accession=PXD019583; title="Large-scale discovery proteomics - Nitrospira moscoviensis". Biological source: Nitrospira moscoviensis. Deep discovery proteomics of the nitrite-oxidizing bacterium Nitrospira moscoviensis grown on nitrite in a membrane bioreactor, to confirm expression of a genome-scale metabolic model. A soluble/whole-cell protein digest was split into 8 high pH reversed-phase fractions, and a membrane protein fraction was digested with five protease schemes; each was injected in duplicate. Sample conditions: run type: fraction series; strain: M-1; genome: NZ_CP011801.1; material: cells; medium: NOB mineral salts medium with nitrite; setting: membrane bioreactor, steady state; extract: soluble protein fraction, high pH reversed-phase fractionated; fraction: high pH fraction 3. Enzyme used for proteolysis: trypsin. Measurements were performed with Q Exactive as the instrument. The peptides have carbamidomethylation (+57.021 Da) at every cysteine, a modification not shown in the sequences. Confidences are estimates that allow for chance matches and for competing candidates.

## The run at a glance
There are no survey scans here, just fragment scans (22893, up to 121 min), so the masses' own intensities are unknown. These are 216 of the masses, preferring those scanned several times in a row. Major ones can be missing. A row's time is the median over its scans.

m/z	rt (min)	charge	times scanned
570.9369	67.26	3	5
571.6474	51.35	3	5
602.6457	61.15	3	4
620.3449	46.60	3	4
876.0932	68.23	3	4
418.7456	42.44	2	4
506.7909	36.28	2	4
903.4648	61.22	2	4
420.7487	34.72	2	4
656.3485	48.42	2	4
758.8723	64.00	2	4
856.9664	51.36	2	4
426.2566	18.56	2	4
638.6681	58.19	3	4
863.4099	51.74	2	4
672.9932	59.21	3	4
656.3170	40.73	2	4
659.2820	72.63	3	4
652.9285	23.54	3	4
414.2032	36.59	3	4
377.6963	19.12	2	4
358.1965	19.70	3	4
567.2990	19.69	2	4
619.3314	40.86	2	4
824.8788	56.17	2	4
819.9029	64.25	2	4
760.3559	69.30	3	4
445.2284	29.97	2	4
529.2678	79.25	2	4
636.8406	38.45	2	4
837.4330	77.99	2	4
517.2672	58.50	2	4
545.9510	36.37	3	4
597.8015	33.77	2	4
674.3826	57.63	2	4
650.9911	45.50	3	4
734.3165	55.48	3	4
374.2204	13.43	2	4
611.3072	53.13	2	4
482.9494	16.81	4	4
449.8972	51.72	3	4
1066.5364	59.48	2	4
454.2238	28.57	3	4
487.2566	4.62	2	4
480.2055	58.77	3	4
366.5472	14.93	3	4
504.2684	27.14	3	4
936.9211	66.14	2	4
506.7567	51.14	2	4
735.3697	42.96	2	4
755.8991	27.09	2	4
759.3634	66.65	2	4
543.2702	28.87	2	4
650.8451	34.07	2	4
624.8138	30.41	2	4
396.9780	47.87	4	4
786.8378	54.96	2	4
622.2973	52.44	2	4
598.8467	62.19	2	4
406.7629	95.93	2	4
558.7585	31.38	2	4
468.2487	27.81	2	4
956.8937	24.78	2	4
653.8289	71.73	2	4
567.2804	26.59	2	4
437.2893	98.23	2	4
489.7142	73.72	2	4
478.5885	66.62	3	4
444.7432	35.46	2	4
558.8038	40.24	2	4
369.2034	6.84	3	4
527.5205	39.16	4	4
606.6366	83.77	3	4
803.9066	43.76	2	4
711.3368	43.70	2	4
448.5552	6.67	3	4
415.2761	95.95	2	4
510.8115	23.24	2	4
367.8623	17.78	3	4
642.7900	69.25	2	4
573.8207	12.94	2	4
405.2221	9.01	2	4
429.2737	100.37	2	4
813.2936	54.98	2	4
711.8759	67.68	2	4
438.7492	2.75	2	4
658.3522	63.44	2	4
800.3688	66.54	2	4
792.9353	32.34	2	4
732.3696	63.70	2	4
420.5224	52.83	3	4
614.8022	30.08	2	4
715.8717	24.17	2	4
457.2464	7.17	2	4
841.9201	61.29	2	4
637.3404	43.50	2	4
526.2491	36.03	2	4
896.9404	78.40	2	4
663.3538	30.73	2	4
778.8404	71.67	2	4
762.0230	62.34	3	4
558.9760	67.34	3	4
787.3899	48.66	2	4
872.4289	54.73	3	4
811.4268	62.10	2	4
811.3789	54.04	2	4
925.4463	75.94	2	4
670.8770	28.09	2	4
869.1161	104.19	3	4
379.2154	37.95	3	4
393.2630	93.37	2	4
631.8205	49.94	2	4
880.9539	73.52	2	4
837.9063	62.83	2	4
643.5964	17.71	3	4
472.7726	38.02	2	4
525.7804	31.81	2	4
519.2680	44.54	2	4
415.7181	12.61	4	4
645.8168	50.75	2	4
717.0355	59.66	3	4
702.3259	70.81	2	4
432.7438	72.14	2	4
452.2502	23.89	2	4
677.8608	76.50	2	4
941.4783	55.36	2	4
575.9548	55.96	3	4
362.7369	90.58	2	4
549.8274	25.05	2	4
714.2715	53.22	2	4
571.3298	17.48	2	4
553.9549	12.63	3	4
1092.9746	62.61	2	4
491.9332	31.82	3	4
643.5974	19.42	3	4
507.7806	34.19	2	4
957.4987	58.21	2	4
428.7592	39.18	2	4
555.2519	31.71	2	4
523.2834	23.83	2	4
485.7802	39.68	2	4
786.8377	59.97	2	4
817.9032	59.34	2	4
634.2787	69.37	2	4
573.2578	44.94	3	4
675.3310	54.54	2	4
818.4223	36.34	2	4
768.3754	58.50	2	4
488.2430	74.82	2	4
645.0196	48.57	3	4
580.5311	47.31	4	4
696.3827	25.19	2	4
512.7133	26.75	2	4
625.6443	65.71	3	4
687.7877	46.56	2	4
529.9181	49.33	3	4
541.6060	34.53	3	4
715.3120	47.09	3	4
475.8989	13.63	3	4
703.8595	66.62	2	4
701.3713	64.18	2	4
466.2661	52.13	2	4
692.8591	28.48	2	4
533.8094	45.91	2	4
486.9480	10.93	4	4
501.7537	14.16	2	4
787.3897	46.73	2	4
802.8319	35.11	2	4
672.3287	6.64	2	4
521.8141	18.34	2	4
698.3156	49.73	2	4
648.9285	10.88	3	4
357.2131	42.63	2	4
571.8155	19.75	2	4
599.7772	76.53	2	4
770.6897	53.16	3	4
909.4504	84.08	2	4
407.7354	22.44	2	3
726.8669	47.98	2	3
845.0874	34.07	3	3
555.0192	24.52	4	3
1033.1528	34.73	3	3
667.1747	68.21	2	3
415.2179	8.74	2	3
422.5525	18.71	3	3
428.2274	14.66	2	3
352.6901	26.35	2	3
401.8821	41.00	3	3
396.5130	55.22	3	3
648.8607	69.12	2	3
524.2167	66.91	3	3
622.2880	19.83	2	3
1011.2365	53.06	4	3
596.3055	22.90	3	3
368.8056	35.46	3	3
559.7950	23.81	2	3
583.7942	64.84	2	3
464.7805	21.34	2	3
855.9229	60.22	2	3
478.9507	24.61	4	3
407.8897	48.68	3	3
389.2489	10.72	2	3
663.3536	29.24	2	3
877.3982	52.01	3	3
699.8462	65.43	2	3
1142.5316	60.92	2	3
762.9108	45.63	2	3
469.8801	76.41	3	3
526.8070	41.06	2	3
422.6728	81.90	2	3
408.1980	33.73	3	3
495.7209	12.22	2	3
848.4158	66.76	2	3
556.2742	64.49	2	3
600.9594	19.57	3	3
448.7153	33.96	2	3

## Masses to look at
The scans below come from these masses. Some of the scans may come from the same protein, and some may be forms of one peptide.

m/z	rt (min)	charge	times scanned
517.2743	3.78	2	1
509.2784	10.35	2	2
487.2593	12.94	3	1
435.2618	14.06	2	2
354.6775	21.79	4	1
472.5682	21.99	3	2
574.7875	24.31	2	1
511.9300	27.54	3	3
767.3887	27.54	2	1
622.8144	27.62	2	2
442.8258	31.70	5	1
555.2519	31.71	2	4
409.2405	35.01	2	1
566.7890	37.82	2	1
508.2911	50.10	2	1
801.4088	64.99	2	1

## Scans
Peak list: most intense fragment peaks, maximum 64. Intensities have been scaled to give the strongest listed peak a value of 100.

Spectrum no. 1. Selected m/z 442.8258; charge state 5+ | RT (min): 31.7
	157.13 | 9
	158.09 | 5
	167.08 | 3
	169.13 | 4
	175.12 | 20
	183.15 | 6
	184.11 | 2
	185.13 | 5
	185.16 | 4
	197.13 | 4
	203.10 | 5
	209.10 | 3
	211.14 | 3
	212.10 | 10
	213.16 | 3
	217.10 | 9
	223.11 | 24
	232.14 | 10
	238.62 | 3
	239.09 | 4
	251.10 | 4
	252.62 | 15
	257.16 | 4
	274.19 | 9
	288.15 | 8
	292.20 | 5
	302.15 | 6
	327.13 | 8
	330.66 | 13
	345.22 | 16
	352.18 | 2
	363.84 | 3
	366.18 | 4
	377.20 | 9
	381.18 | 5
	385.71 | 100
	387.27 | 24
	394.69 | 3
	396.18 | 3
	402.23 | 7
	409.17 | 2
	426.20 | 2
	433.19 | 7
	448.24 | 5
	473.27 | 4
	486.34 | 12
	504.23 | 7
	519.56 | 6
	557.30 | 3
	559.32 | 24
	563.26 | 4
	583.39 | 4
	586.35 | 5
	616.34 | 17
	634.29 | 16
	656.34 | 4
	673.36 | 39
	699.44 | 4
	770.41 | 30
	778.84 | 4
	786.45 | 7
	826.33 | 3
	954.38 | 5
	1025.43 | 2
Proposed sequence: HASHAVGAGSADGHSVDAPVLVR
Estimated probability: 0.99
From: ABC transporter, ATP-binding protein NrtD (NITMOv2_1273, A0A0K2G9Q5)
Peak assignments: 387.27 = y3, 175.12 = y1, 252.62 = b5²⁺, 330.66 = b7²⁺, 486.34 = y4, 274.19 = y2, 217.10 = b4²⁺, 433.19 = b4, 504.23 = b5, 302.15 = b6²⁺, 519.56 = b17³⁺, 158.09 = y1-NH3, 292.20 = y5²⁺, 583.39 = y5, 366.18 = b8²⁺, 778.84 = b17²⁺, 257.16 = y2-NH3, 394.69 = b9²⁺, 209.10 = b2
Probably co-isolated: IPNDVLGR (2+), giving 211.14 = b2, 232.14 = y2, 345.22 = y3, 559.32 = y5, 673.36 = y6, 770.41 = y7

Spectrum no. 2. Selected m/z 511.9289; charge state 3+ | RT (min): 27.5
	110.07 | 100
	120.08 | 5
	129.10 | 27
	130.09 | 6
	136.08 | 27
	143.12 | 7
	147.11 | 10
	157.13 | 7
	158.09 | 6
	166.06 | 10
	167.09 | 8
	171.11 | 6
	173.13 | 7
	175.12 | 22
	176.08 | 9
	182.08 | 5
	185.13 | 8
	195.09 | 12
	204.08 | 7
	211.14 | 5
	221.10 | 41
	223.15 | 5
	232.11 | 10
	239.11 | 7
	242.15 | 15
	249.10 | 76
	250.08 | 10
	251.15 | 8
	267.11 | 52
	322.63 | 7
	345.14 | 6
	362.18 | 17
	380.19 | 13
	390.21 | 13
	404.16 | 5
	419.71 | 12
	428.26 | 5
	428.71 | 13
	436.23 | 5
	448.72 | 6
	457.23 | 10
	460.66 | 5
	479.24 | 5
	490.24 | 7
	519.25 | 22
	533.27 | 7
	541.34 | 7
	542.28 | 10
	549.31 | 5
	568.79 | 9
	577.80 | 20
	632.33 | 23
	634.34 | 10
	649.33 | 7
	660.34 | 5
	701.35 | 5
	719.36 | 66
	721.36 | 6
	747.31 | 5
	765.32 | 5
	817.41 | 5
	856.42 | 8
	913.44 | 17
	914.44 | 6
Proposed sequence: EHLAGLGHSIEQSR
Estimated probability: 0.99
From: Chromosome partition protein Smc (smc, A0A0K2G869)
Peak assignments: 110.07 = imm H, 249.10 = b2-H2O, 719.36 = y6, 267.11 = b2, 632.33 = y5, 175.12 = y1, 519.25 = y4, 577.80 = y11²⁺, 362.18 = b3-H2O, 913.44 = y8, 242.15 = internal LAG, 380.19 = b3, 428.71 = y7²⁺, 390.21 = y3, 195.09 = internal GH, 419.71 = y7-H2O²⁺, 457.23 = y8²⁺, 634.34 = y12²⁺, 542.28 = y10²⁺, 568.79 = y11-H2O²⁺, 856.42 = y7, 251.15 = internal HL, 167.09 = internal GH-CO, 185.13 = internal LA, 533.27 = y10-H2O²⁺, 143.12 = internal GL-CO, 239.11 = a2, 157.13 = internal LA-CO, 490.24 = b5-H2O, 158.09 = y1-NH3, 345.14 = internal EQS, 171.11 = internal GL, 701.35 = y6-H2O, 223.15 = internal HL-CO, 660.34 = b7-H2O

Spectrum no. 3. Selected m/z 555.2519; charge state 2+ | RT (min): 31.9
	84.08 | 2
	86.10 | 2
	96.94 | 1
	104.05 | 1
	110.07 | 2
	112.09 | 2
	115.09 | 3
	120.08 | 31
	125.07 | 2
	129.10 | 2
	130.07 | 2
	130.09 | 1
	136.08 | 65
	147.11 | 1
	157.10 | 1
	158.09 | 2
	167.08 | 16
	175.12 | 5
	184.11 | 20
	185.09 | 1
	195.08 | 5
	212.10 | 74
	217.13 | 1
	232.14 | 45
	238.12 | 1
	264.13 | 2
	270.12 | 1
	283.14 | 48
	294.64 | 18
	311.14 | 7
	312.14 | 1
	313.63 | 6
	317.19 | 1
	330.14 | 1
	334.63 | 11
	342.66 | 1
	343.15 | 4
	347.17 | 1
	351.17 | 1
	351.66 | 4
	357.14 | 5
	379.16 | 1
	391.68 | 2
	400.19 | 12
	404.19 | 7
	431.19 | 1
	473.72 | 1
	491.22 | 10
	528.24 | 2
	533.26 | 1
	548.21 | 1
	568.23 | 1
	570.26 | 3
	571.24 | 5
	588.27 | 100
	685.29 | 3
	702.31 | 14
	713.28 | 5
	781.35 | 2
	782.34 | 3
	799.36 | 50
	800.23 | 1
Proposed sequence: YFPNPSGDGR
Estimated probability: 0.99
From: ABC transporter, ATP-binding protein NrtD (NITMOv2_1273, A0A0K2G9Q5)
Peak assignments: 588.27 = y6, 212.10 = internal PN, 136.08 = imm Y, 799.36 = y8, 283.14 = a2, 232.14 = y2, 120.08 = imm F, 184.11 = internal PN-CO, 294.64 = y6²⁺, 167.08 = internal PS-H2O, 702.31 = y7, 400.19 = y8²⁺, 491.22 = y5, 311.14 = b2, 404.19 = y4, 175.12 = y1, 357.14 = internal PSGD, 571.24 = y6-NH3, 351.66 = y7²⁺, 343.15 = y7-NH3²⁺, 570.26 = y6-H2O, 685.29 = y7-NH3, 782.34 = y8-NH3, 158.09 = y1-NH3, 391.68 = y8-NH3²⁺, 112.09 = imm R-NH3, 781.35 = y8-H2O, 342.66 = y7-H2O²⁺, 185.09 = internal PS, 347.17 = y3, 568.23 = internal PNPSGD, 473.72 = y9²⁺, 330.14 = y3-NH3, 157.10 = internal PS-CO

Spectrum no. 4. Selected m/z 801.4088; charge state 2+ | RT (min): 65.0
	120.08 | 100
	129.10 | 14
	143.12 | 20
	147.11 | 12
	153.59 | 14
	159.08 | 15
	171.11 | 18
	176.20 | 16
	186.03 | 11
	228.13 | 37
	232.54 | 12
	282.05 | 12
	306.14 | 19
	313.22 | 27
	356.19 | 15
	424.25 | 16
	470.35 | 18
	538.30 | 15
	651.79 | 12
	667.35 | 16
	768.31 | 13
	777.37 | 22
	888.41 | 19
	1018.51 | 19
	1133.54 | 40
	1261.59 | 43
Proposed sequence: LGGIGADIQTGLDESR
Estimated probability: 0.90
From: Chromosome partition protein Smc (smc, A0A0K2G869)
Peak assignments: 1261.59 = y12, 1133.54 = y10, 228.13 = b3, 777.37 = y7, 143.12 = a2, 1018.51 = y9, 171.11 = b2

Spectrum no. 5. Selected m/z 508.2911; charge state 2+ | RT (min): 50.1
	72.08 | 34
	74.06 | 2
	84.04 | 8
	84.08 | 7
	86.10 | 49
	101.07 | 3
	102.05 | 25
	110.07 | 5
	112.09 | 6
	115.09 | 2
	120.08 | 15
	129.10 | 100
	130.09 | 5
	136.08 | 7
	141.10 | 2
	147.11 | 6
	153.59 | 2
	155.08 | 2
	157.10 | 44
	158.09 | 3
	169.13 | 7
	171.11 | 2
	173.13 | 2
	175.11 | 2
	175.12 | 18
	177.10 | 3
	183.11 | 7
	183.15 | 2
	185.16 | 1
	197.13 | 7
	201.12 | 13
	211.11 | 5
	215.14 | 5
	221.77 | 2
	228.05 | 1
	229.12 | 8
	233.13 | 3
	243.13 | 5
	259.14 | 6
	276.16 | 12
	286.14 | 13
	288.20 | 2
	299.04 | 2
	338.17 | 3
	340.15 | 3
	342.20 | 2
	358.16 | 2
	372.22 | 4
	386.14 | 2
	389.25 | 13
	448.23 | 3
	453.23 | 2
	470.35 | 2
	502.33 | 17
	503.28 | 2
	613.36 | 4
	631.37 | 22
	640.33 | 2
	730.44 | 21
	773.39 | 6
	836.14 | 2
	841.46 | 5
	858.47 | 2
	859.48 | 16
Proposed sequence: GVEVELLTR
Estimated probability: 0.99
From: Chromosome partition protein Smc (smc, A0A0K2G869)
Peak assignments: 129.10 = a2, 86.10 = imm L/I, 157.10 = b2, 72.08 = imm V, 102.05 = imm E, 631.37 = y5, 730.44 = y6, 175.12 = y1, 502.33 = y4, 859.48 = y7, 389.25 = y3, 201.12 = internal VE-CO, 286.14 = b3, 276.16 = y2, 84.04 = imm E-H2O, 229.12 = internal VE, 197.13 = internal LT-H2O, 112.09 = imm R-NH3, 259.14 = y2-NH3, 841.46 = b8, 211.11 = internal VE-H2O, 243.13 = internal EL, 215.14 = internal LT, 372.22 = y3-NH3, 613.36 = y5-H2O, 158.09 = y1-NH3, 74.06 = imm T, 342.20 = internal VEL

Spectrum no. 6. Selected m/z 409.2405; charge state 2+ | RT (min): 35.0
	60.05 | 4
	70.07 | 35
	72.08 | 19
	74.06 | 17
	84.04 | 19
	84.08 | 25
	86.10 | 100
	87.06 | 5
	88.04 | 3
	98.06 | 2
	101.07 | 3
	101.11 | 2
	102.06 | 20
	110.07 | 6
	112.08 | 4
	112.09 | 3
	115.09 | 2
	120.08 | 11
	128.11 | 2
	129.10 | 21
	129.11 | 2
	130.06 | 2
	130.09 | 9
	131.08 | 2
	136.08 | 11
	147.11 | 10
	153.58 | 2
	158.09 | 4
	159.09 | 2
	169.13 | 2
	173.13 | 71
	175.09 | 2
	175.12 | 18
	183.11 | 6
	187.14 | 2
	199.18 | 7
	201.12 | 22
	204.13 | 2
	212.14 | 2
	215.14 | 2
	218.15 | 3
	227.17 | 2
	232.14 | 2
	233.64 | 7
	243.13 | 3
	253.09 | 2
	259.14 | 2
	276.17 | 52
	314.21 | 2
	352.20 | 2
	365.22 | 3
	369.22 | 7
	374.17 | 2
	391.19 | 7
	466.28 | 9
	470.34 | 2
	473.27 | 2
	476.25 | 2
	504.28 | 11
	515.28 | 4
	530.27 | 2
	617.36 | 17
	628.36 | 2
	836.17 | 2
Proposed sequence: SLLLDTR
Estimated probability: 0.99
From: Chromosome partition protein Smc (smc, A0A0K2G869)
Peak assignments: 86.10 = imm L/I, 173.13 = a2, 276.17 = y2, 201.12 = b2, 175.12 = y1, 617.36 = y5, 74.06 = imm T, 504.28 = y4, 391.19 = y3, 199.18 = internal LL-CO, 183.11 = b2-H2O, 158.09 = y1-NH3, 60.05 = a1, 112.09 = imm R-NH3, 88.04 = imm D, 259.14 = y2-NH3, 374.17 = y3-NH3, 227.17 = internal LL, 314.21 = b3
Probably co-isolated: KSLADLEPPPR (3+), giving 369.22 = y3, 466.28 = y4, 515.28 = b5, 628.36 = b6

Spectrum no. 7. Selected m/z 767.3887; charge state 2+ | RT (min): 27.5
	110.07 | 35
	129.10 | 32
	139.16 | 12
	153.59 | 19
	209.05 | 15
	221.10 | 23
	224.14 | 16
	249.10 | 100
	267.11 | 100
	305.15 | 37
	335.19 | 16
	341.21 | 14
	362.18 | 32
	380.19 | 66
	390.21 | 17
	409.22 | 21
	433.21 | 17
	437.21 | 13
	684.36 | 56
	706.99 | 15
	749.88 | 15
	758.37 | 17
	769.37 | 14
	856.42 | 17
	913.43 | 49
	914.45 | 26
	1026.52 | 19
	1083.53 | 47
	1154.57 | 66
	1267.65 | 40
The same neutral mass as scan 2, in a different charge state and at about the same time. The peaks in common include that scan's b2, b3, y3, y7 and y8.
Proposed sequence: EHLAGLGHSIEQSR
Estimated probability: 0.90
From: Chromosome partition protein Smc (smc, A0A0K2G869)
Peak assignments: 249.10 = b2-H2O, 267.11 = b2, 1154.57 = y11, 380.19 = b3, 913.43 = y8, 1083.53 = y10, 1267.65 = y12, 110.07 = imm H, 362.18 = b3-H2O, 1026.52 = y9, 856.42 = y7, 390.21 = y3, 433.21 = b4-H2O, 758.37 = parent-H2O²⁺

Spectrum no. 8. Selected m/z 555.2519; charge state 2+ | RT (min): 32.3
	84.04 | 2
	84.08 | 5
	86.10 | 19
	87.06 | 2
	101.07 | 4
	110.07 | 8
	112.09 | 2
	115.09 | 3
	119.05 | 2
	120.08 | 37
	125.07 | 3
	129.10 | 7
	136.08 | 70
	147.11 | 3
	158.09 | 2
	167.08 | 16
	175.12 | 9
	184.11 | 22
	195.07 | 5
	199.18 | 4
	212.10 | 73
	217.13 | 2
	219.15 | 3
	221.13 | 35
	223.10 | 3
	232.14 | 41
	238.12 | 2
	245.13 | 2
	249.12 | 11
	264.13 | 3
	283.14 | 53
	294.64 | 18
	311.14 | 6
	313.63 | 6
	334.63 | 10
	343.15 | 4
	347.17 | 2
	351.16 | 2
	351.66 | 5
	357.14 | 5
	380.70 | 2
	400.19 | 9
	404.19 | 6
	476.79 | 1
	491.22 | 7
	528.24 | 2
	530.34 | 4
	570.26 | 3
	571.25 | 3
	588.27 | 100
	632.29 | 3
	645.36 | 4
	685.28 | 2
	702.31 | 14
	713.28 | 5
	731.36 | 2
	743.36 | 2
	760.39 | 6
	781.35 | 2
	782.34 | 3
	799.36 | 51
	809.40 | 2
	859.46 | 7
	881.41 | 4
Same precursor as scan 3 and at about the same time. Shared peaks include that scan's y4, y5, y6, y6²⁺, y7, y7²⁺, y8 and y8²⁺.
Proposed sequence: YFPNPSGDGR
Estimated probability: 0.99
From: ABC transporter, ATP-binding protein NrtD (NITMOv2_1273, A0A0K2G9Q5)
Peak assignments: 588.27 = y6, 212.10 = internal PN, 136.08 = imm Y, 283.14 = a2, 799.36 = y8, 232.14 = y2, 120.08 = imm F, 184.11 = internal PN-CO, 294.64 = y6²⁺, 702.31 = y7, 175.12 = y1, 400.19 = y8²⁺, 491.22 = y5, 404.19 = y4, 311.14 = b2, 357.14 = internal PSGD, 351.66 = y7²⁺, 343.15 = y7-NH3²⁺, 571.25 = y6-NH3, 570.26 = y6-H2O, 782.34 = y8-NH3, 112.09 = imm R-NH3, 347.17 = y3, 87.06 = imm N, 158.09 = y1-NH3, 685.28 = y7-NH3, 217.13 = internal FP-CO, 781.35 = y8-H2O, 245.13 = internal FP

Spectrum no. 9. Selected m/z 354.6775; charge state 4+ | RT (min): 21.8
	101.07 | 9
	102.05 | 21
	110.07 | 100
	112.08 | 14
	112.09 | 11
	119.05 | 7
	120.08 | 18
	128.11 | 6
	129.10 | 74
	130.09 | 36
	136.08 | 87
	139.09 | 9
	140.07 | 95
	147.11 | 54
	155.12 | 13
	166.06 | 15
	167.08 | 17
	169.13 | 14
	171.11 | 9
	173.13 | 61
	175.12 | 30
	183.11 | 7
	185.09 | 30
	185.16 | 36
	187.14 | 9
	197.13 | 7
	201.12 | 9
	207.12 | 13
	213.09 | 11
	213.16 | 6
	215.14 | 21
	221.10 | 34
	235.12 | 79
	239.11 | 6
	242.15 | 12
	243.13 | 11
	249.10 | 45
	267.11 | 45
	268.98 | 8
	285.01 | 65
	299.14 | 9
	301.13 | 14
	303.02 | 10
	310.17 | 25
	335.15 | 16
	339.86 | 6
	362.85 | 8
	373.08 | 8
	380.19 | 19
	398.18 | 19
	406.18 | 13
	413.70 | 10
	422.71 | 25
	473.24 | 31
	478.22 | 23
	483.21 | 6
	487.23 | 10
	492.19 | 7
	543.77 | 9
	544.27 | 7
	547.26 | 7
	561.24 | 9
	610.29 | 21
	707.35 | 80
Proposed sequence: ETVIEHPHYYK
Estimated probability: 0.99
From: ABC transporter, ATP-binding protein NrtD (NITMOv2_1273, A0A0K2G9Q5)
Peak assignments: 110.07 = imm H, 136.08 = imm Y, 707.35 = y5, 129.10 = y1-H2O, 147.11 = y1, 130.09 = y1-NH3, 473.24 = y3, 310.17 = y2, 422.71 = y6²⁺, 478.22 = y7-H2O²⁺, 610.29 = y4, 102.05 = a1, 398.18 = internal PHY, 380.19 = internal IEH, 213.09 = b2-H2O, 487.23 = y7²⁺, 561.24 = internal PHYY, 543.77 = y8²⁺, 362.85 = y8³⁺

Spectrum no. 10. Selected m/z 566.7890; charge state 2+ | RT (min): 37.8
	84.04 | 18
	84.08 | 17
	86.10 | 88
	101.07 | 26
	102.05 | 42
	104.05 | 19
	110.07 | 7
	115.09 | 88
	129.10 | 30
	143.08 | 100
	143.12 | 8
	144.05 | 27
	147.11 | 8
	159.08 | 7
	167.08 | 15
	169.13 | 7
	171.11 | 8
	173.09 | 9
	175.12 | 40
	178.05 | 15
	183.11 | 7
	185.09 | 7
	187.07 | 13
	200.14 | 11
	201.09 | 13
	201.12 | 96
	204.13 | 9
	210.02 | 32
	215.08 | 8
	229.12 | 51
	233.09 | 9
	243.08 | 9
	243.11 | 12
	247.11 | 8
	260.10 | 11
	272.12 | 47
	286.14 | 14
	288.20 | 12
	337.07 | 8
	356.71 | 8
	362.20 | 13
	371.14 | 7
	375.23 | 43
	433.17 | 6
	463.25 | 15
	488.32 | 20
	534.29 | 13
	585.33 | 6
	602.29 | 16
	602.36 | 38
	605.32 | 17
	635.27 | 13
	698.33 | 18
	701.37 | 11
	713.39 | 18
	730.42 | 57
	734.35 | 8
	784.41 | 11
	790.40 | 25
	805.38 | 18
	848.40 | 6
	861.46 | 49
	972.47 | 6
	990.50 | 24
Proposed sequence: AAEMQNLSLR
Estimated probability: 0.99
From: Chromosome partition protein Smc (smc, A0A0K2G869)
Peak assignments: 143.08 = b2, 201.12 = internal LS, 86.10 = imm L/I, 115.09 = a2, 730.42 = y6, 861.46 = y7, 272.12 = b3, 375.23 = y3, 102.05 = imm E, 175.12 = y1, 602.36 = y5, 101.07 = imm Q, 990.50 = y8, 488.32 = y4, 104.05 = imm M, 713.39 = y6-NH3, 84.04 = imm E-H2O, 201.09 = internal AE, 288.20 = y2, 243.11 = internal QN, 260.10 = internal MQ, 173.09 = internal AE-CO, 356.71 = y6-H2O²⁺, 183.11 = internal LS-H2O, 585.33 = y5-NH3
Probably co-isolated: DLLGQAATGTGK (2+), giving 147.11 = y1, 204.13 = y2, 229.12 = b2, 362.20 = y4, 463.25 = y5, 534.29 = y6, 605.32 = y7, 790.40 = y9

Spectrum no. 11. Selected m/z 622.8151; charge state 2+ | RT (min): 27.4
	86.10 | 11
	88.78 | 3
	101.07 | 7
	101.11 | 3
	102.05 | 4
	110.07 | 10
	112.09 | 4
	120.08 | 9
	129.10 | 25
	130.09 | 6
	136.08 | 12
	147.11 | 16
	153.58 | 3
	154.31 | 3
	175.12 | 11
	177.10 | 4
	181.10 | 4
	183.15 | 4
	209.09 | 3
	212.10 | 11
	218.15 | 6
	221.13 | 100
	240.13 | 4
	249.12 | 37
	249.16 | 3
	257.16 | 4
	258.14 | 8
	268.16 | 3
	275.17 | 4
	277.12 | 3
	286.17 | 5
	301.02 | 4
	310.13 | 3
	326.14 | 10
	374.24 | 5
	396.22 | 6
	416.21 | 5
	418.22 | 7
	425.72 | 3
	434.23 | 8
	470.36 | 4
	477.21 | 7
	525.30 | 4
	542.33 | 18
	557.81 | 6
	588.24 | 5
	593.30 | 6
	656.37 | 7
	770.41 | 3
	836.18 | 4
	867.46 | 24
Proposed sequence: TFEPNNPAVQK
Estimated probability: 0.99
From: Uncharacterized protein (NITMOv2_1981, A0A0K2GBS0)
Peak assignments: 221.13 = a2, 249.12 = b2, 129.10 = y1-H2O, 867.46 = y8, 542.33 = y5, 147.11 = y1, 212.10 = internal PN, 326.14 = internal PNN, 120.08 = imm F, 434.23 = y8²⁺, 258.14 = y2-NH3, 101.07 = imm Q, 656.37 = y6, 593.30 = internal PNNPAV, 130.09 = y1-NH3, 396.22 = internal PAVQ, 374.24 = y3, 257.16 = y2-H2O, 102.05 = imm E, 275.17 = y2, 525.30 = y5-NH3, 425.72 = y8-NH3²⁺, 770.41 = y7, 268.16 = internal PAV, 277.12 = internal FE, 101.11 = imm K

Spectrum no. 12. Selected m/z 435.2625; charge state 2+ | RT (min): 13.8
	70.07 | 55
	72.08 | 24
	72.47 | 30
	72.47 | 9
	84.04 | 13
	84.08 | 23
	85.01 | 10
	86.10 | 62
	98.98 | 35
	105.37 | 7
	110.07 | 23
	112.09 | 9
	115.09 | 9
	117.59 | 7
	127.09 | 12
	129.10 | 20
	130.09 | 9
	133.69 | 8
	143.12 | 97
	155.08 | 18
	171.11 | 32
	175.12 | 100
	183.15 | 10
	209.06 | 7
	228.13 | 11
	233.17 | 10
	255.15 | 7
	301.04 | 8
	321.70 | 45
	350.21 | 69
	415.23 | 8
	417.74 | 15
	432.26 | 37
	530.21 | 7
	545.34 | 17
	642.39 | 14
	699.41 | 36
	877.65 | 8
Proposed sequence: GLGPIKER
Estimated probability: 0.99
From: Putative Universal stress protein (NITMOv2_3831, A0A0K2GGY3)
Peak assignments: 175.12 = y1, 143.12 = a2, 350.21 = y6²⁺, 86.10 = imm L/I, 70.07 = imm P, 321.70 = y5²⁺, 432.26 = y3, 699.41 = y6, 171.11 = b2, 84.08 = imm K-NH3, 155.08 = internal GP, 545.34 = y4, 642.39 = y5, 84.04 = imm E-H2O, 127.09 = internal GP-CO, 228.13 = b3, 112.09 = imm R-NH3, 415.23 = y3-NH3

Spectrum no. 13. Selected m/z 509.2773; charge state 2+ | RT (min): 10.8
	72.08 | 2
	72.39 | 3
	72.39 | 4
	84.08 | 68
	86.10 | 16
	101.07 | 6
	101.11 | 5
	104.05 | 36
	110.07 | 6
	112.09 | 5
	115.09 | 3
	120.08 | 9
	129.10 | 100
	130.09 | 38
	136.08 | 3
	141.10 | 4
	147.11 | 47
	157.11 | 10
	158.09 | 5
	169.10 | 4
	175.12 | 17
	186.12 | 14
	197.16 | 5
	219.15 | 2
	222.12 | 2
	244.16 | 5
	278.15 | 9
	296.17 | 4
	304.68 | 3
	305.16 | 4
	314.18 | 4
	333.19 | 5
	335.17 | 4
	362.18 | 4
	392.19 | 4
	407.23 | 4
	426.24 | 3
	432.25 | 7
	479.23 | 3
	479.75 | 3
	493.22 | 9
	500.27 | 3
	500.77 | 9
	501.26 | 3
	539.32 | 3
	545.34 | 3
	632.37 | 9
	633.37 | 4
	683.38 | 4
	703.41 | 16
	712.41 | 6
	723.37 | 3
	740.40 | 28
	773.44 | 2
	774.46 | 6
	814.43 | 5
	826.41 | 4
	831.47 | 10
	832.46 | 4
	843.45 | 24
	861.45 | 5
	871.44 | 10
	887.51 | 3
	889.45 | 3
Proposed sequence: RPTALSGGMK
Estimated probability: 0.99
From: ABC transporter, ATP-binding protein NrtD (NITMOv2_1273, A0A0K2G9Q5)
Peak assignments: 129.10 = y1-H2O, 84.08 = imm K-NH3, 147.11 = y1, 130.09 = y1-NH3, 104.05 = imm M, 740.40 = b8, 843.45 = a9, 86.10 = imm L/I, 871.44 = b9, 500.77 = parent-NH3²⁺, 278.15 = y2, 712.41 = a8, 101.11 = imm K, 112.09 = imm R-NH3, 333.19 = b7-H2O²⁺, 861.45 = y9, 683.38 = b7, 335.17 = y3, 392.19 = y4, 304.68 = b6-H2O²⁺, 479.23 = y5, 426.24 = b4, 500.27 = parent-H2O²⁺, 539.32 = b5, 723.37 = b8-NH3

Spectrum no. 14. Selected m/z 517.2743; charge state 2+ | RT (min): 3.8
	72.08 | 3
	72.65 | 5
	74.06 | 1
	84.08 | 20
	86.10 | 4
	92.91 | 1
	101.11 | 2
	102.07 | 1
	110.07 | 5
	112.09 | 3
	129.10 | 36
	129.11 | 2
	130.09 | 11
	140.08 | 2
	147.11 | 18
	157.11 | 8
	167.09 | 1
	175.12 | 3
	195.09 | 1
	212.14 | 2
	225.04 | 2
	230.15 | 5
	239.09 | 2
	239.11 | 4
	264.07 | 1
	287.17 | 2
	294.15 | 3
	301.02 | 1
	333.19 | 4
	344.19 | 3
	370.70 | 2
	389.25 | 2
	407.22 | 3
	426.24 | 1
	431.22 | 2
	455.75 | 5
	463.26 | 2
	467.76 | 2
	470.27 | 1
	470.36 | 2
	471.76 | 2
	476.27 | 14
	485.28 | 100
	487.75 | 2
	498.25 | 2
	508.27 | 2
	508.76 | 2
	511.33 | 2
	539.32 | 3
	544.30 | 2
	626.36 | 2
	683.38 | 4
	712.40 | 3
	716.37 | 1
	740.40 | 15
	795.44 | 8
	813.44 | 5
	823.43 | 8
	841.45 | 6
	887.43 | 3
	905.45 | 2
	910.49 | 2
Against scan 13, this peptide measures about 15.99 Da heavier. Recurring here: that scan's b4, b5, b7, b8 and y1. Moved by the same mass: scan 13's b9 to 887.43, y2 to 294.15.
Proposed sequence: RPTALSGGM[+15.9949]K
Estimated probability: 0.99
From: ABC transporter, ATP-binding protein NrtD (NITMOv2_1273, A0A0K2G9Q5)
Peak assignments: 485.28 = parent-CH4SO²⁺, 129.10 = y1-H2O, 84.08 = imm K-NH3, 147.11 = y1, 740.40 = b8, 130.09 = y1-NH3, 813.44 = y9-CH4SO, 230.15 = y2-CH4SO, 86.10 = imm L/I, 683.38 = b7, 333.19 = b7-H2O²⁺, 112.09 = imm R-NH3, 887.43 = b9, 344.19 = y4-CH4SO, 539.32 = b5, 294.15 = y2, 626.36 = b6, 508.27 = parent-H2O²⁺, 431.22 = y5-CH4SO, 287.17 = y3-CH4SO, 508.76 = parent-NH3²⁺, 511.33 = a5, 129.11 = a1, 101.11 = imm K, 544.30 = y6-CH4SO, 370.70 = b8²⁺, 426.24 = b4, 74.06 = imm T

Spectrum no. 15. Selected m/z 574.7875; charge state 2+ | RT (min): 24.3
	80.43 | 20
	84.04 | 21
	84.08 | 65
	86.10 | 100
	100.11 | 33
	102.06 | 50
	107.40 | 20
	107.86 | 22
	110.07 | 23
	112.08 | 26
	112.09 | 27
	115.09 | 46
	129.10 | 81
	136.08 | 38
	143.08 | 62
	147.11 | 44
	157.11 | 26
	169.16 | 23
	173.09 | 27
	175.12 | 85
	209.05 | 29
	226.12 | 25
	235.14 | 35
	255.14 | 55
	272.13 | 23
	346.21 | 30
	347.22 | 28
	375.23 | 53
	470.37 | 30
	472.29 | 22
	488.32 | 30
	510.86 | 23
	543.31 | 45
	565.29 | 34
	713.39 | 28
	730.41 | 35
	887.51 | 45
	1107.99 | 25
Relative to scan 10, this peptide measures about 16.00 Da heavier. Shared peaks include scan 10's b2, b3, y1, y3, y4 and y6.
Proposed sequence: AAEM[+15.9949]QNLSLR
Estimated probability: 0.99
From: Chromosome partition protein Smc (smc, A0A0K2G869)
Peak assignments: 86.10 = imm L/I, 175.12 = y1, 143.08 = b2, 375.23 = y3, 102.06 = imm E, 115.09 = a2, 730.41 = y6, 488.32 = y4, 713.39 = y6-NH3, 112.09 = imm R-NH3, 157.11 = y1-H2O, 272.13 = b3, 84.04 = imm E-H2O

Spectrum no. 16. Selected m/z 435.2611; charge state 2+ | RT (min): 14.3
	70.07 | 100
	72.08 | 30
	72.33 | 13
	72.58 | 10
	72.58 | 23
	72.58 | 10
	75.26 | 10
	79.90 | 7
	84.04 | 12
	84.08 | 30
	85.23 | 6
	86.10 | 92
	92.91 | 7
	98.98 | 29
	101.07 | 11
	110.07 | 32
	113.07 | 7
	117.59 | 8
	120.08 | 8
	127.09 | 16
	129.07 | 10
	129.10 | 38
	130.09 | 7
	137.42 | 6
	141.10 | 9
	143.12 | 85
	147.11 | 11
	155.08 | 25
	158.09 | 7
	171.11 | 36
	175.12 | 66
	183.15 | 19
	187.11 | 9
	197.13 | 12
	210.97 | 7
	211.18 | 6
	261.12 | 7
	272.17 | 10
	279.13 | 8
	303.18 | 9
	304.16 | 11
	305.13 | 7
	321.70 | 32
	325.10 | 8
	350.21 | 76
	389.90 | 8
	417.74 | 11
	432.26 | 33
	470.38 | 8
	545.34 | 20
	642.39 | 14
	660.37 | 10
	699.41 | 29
The same precursor as scan 12 and at about the same time. The peaks in common include that scan's b2, y1, y3, y4, y5, y5²⁺, y6 and y6²⁺.
Proposed sequence: GLGPIKER
Estimated probability: 0.99
From: Putative Universal stress protein (NITMOv2_3831, A0A0K2GGY3)
Peak assignments: 70.07 = imm P, 86.10 = imm L/I, 143.12 = a2, 350.21 = y6²⁺, 175.12 = y1, 171.11 = b2, 432.26 = y3, 321.70 = y5²⁺, 84.08 = imm K-NH3, 699.41 = y6, 155.08 = internal GP, 545.34 = y4, 127.09 = internal GP-CO, 642.39 = y5, 84.04 = imm E-H2O, 304.16 = y2, 158.09 = y1-NH3

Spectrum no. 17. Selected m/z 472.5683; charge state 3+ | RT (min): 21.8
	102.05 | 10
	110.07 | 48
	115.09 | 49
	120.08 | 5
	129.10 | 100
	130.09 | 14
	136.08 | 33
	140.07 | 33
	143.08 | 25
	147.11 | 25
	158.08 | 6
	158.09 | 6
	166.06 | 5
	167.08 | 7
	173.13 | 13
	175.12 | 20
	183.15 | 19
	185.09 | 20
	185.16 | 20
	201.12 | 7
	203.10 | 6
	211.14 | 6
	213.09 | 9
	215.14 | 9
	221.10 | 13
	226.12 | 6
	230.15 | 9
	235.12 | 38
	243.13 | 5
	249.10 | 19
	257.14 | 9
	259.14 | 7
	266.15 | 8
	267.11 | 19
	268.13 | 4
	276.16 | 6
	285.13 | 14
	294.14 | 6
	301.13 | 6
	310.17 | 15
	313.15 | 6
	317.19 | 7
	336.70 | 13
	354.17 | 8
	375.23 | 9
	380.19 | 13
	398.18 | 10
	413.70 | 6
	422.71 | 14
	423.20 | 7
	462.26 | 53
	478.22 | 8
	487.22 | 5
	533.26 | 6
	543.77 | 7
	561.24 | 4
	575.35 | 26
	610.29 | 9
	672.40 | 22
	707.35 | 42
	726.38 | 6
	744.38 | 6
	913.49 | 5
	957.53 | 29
The same neutral mass as scan 9, at another charge and at about the same time. Shared peaks include that scan's y1, y2, y4, y5, y6²⁺, y7²⁺ and y8²⁺.
Proposed sequence: ETVIEHPHYYK
Estimated probability: 0.99
From: ABC transporter, ATP-binding protein NrtD (NITMOv2_1273, A0A0K2G9Q5)
Peak assignments: 129.10 = y1-H2O, 110.07 = imm H, 707.35 = y5, 136.08 = imm Y, 147.11 = y1, 310.17 = y2, 422.71 = y6²⁺, 130.09 = y1-NH3, 380.19 = internal IEH, 398.18 = internal PHY, 102.05 = a1, 610.29 = y4, 213.09 = b2-H2O, 478.22 = y7-H2O²⁺, 543.77 = y8²⁺, 203.10 = a2, 487.22 = y7²⁺, 561.24 = internal PHYY
Probably co-isolated: AASTKPSTPLSVTR (3+), giving 143.08 = b2, 175.12 = y1, 276.16 = y2, 375.23 = y3, 462.26 = y4, 575.35 = y5, 672.40 = y6, 744.38 = b8, 957.53 = y9

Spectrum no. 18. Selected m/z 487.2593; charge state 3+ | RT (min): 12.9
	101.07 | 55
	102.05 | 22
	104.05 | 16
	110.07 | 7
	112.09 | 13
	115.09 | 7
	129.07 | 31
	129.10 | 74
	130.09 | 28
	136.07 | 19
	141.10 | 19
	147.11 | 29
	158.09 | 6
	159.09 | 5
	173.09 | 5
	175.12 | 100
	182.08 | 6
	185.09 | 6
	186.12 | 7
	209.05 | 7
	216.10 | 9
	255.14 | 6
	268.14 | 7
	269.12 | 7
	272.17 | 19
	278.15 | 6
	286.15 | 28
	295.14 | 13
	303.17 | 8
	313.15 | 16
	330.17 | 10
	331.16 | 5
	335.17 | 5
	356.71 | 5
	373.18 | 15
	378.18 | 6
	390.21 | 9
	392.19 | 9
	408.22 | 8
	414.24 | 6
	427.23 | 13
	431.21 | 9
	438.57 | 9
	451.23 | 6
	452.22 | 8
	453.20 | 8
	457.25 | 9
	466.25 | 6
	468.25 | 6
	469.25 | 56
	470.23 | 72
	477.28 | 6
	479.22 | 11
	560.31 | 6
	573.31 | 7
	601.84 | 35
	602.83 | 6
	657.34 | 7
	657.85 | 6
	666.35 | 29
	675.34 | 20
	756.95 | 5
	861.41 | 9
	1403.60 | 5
Compared with scan 13, the neutral mass is about 442.22 Da heavier. The peaks in common include that scan's y1, y2, y3, y4 and y5.
Proposed sequence: GAEGKRPTALSGGMK
Estimated probability: 0.99
From: ABC transporter, ATP-binding protein NrtD (NITMOv2_1273, A0A0K2G9Q5)
Peak assignments: 129.10 = y1-H2O, 101.07 = a2, 601.84 = y12²⁺, 129.07 = b2, 147.11 = y1, 666.35 = y13²⁺, 130.09 = y1-NH3, 102.05 = imm E, 104.05 = imm M, 112.09 = imm R-NH3, 479.22 = y5, 390.21 = b8-H2O²⁺, 392.19 = y4, 657.34 = b14²⁺, 573.31 = y11²⁺, 278.15 = y2, 657.85 = y13-NH3²⁺, 335.17 = y3

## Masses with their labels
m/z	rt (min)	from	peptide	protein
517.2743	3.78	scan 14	RPTALSGGM[+15.9949]K	ABC transporter, ATP-binding protein NrtD (A0A0K2G9Q5)
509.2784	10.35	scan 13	RPTALSGGMK	ABC transporter, ATP-binding protein NrtD (A0A0K2G9Q5)
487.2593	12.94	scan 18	GAEGKRPTALSGGMK	ABC transporter, ATP-binding protein NrtD (A0A0K2G9Q5)
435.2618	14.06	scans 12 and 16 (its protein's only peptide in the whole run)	GLGPIKER	Putative Universal stress protein (A0A0K2GGY3) (rests on one peptide)
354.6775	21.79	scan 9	ETVIEHPHYYK	ABC transporter, ATP-binding protein NrtD (A0A0K2G9Q5)
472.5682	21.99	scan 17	ETVIEHPHYYK	ABC transporter, ATP-binding protein NrtD (A0A0K2G9Q5)
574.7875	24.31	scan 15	AAEM[+15.9949]QNLSLR	smc
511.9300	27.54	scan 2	EHLAGLGHSIEQSR	smc
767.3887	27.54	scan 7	EHLAGLGHSIEQSR	smc
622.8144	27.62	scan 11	TFEPNNPAVQK	Uncharacterized protein (A0A0K2GBS0)
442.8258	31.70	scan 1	HASHAVGAGSADGHSVDAPVLVR	ABC transporter, ATP-binding protein NrtD (A0A0K2G9Q5)
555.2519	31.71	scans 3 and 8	YFPNPSGDGR	ABC transporter, ATP-binding protein NrtD (A0A0K2G9Q5)
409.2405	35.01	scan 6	SLLLDTR	smc
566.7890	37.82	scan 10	AAEMQNLSLR	smc
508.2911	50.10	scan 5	GVEVELLTR	smc
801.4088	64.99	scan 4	LGGIGADIQTGLDESR	smc

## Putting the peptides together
- Scans 1, 3, 8, 9, 13, 14, 17 and 18: 5 peptides of ABC transporter, ATP-binding protein NrtD (NITMOv2_1273, A0A0K2G9Q5). These scans cover residues 12-21, 130-144, 235-245 and 257-279 of its 280 residues.
- Scans 2, 4, 5, 6, 7, 10 and 15: 5 peptides of Chromosome partition protein Smc (smc, A0A0K2G869). These scans cover residues 137-143, 235-243, 740-749, 766-781 and 869-882 of its 1228 residues.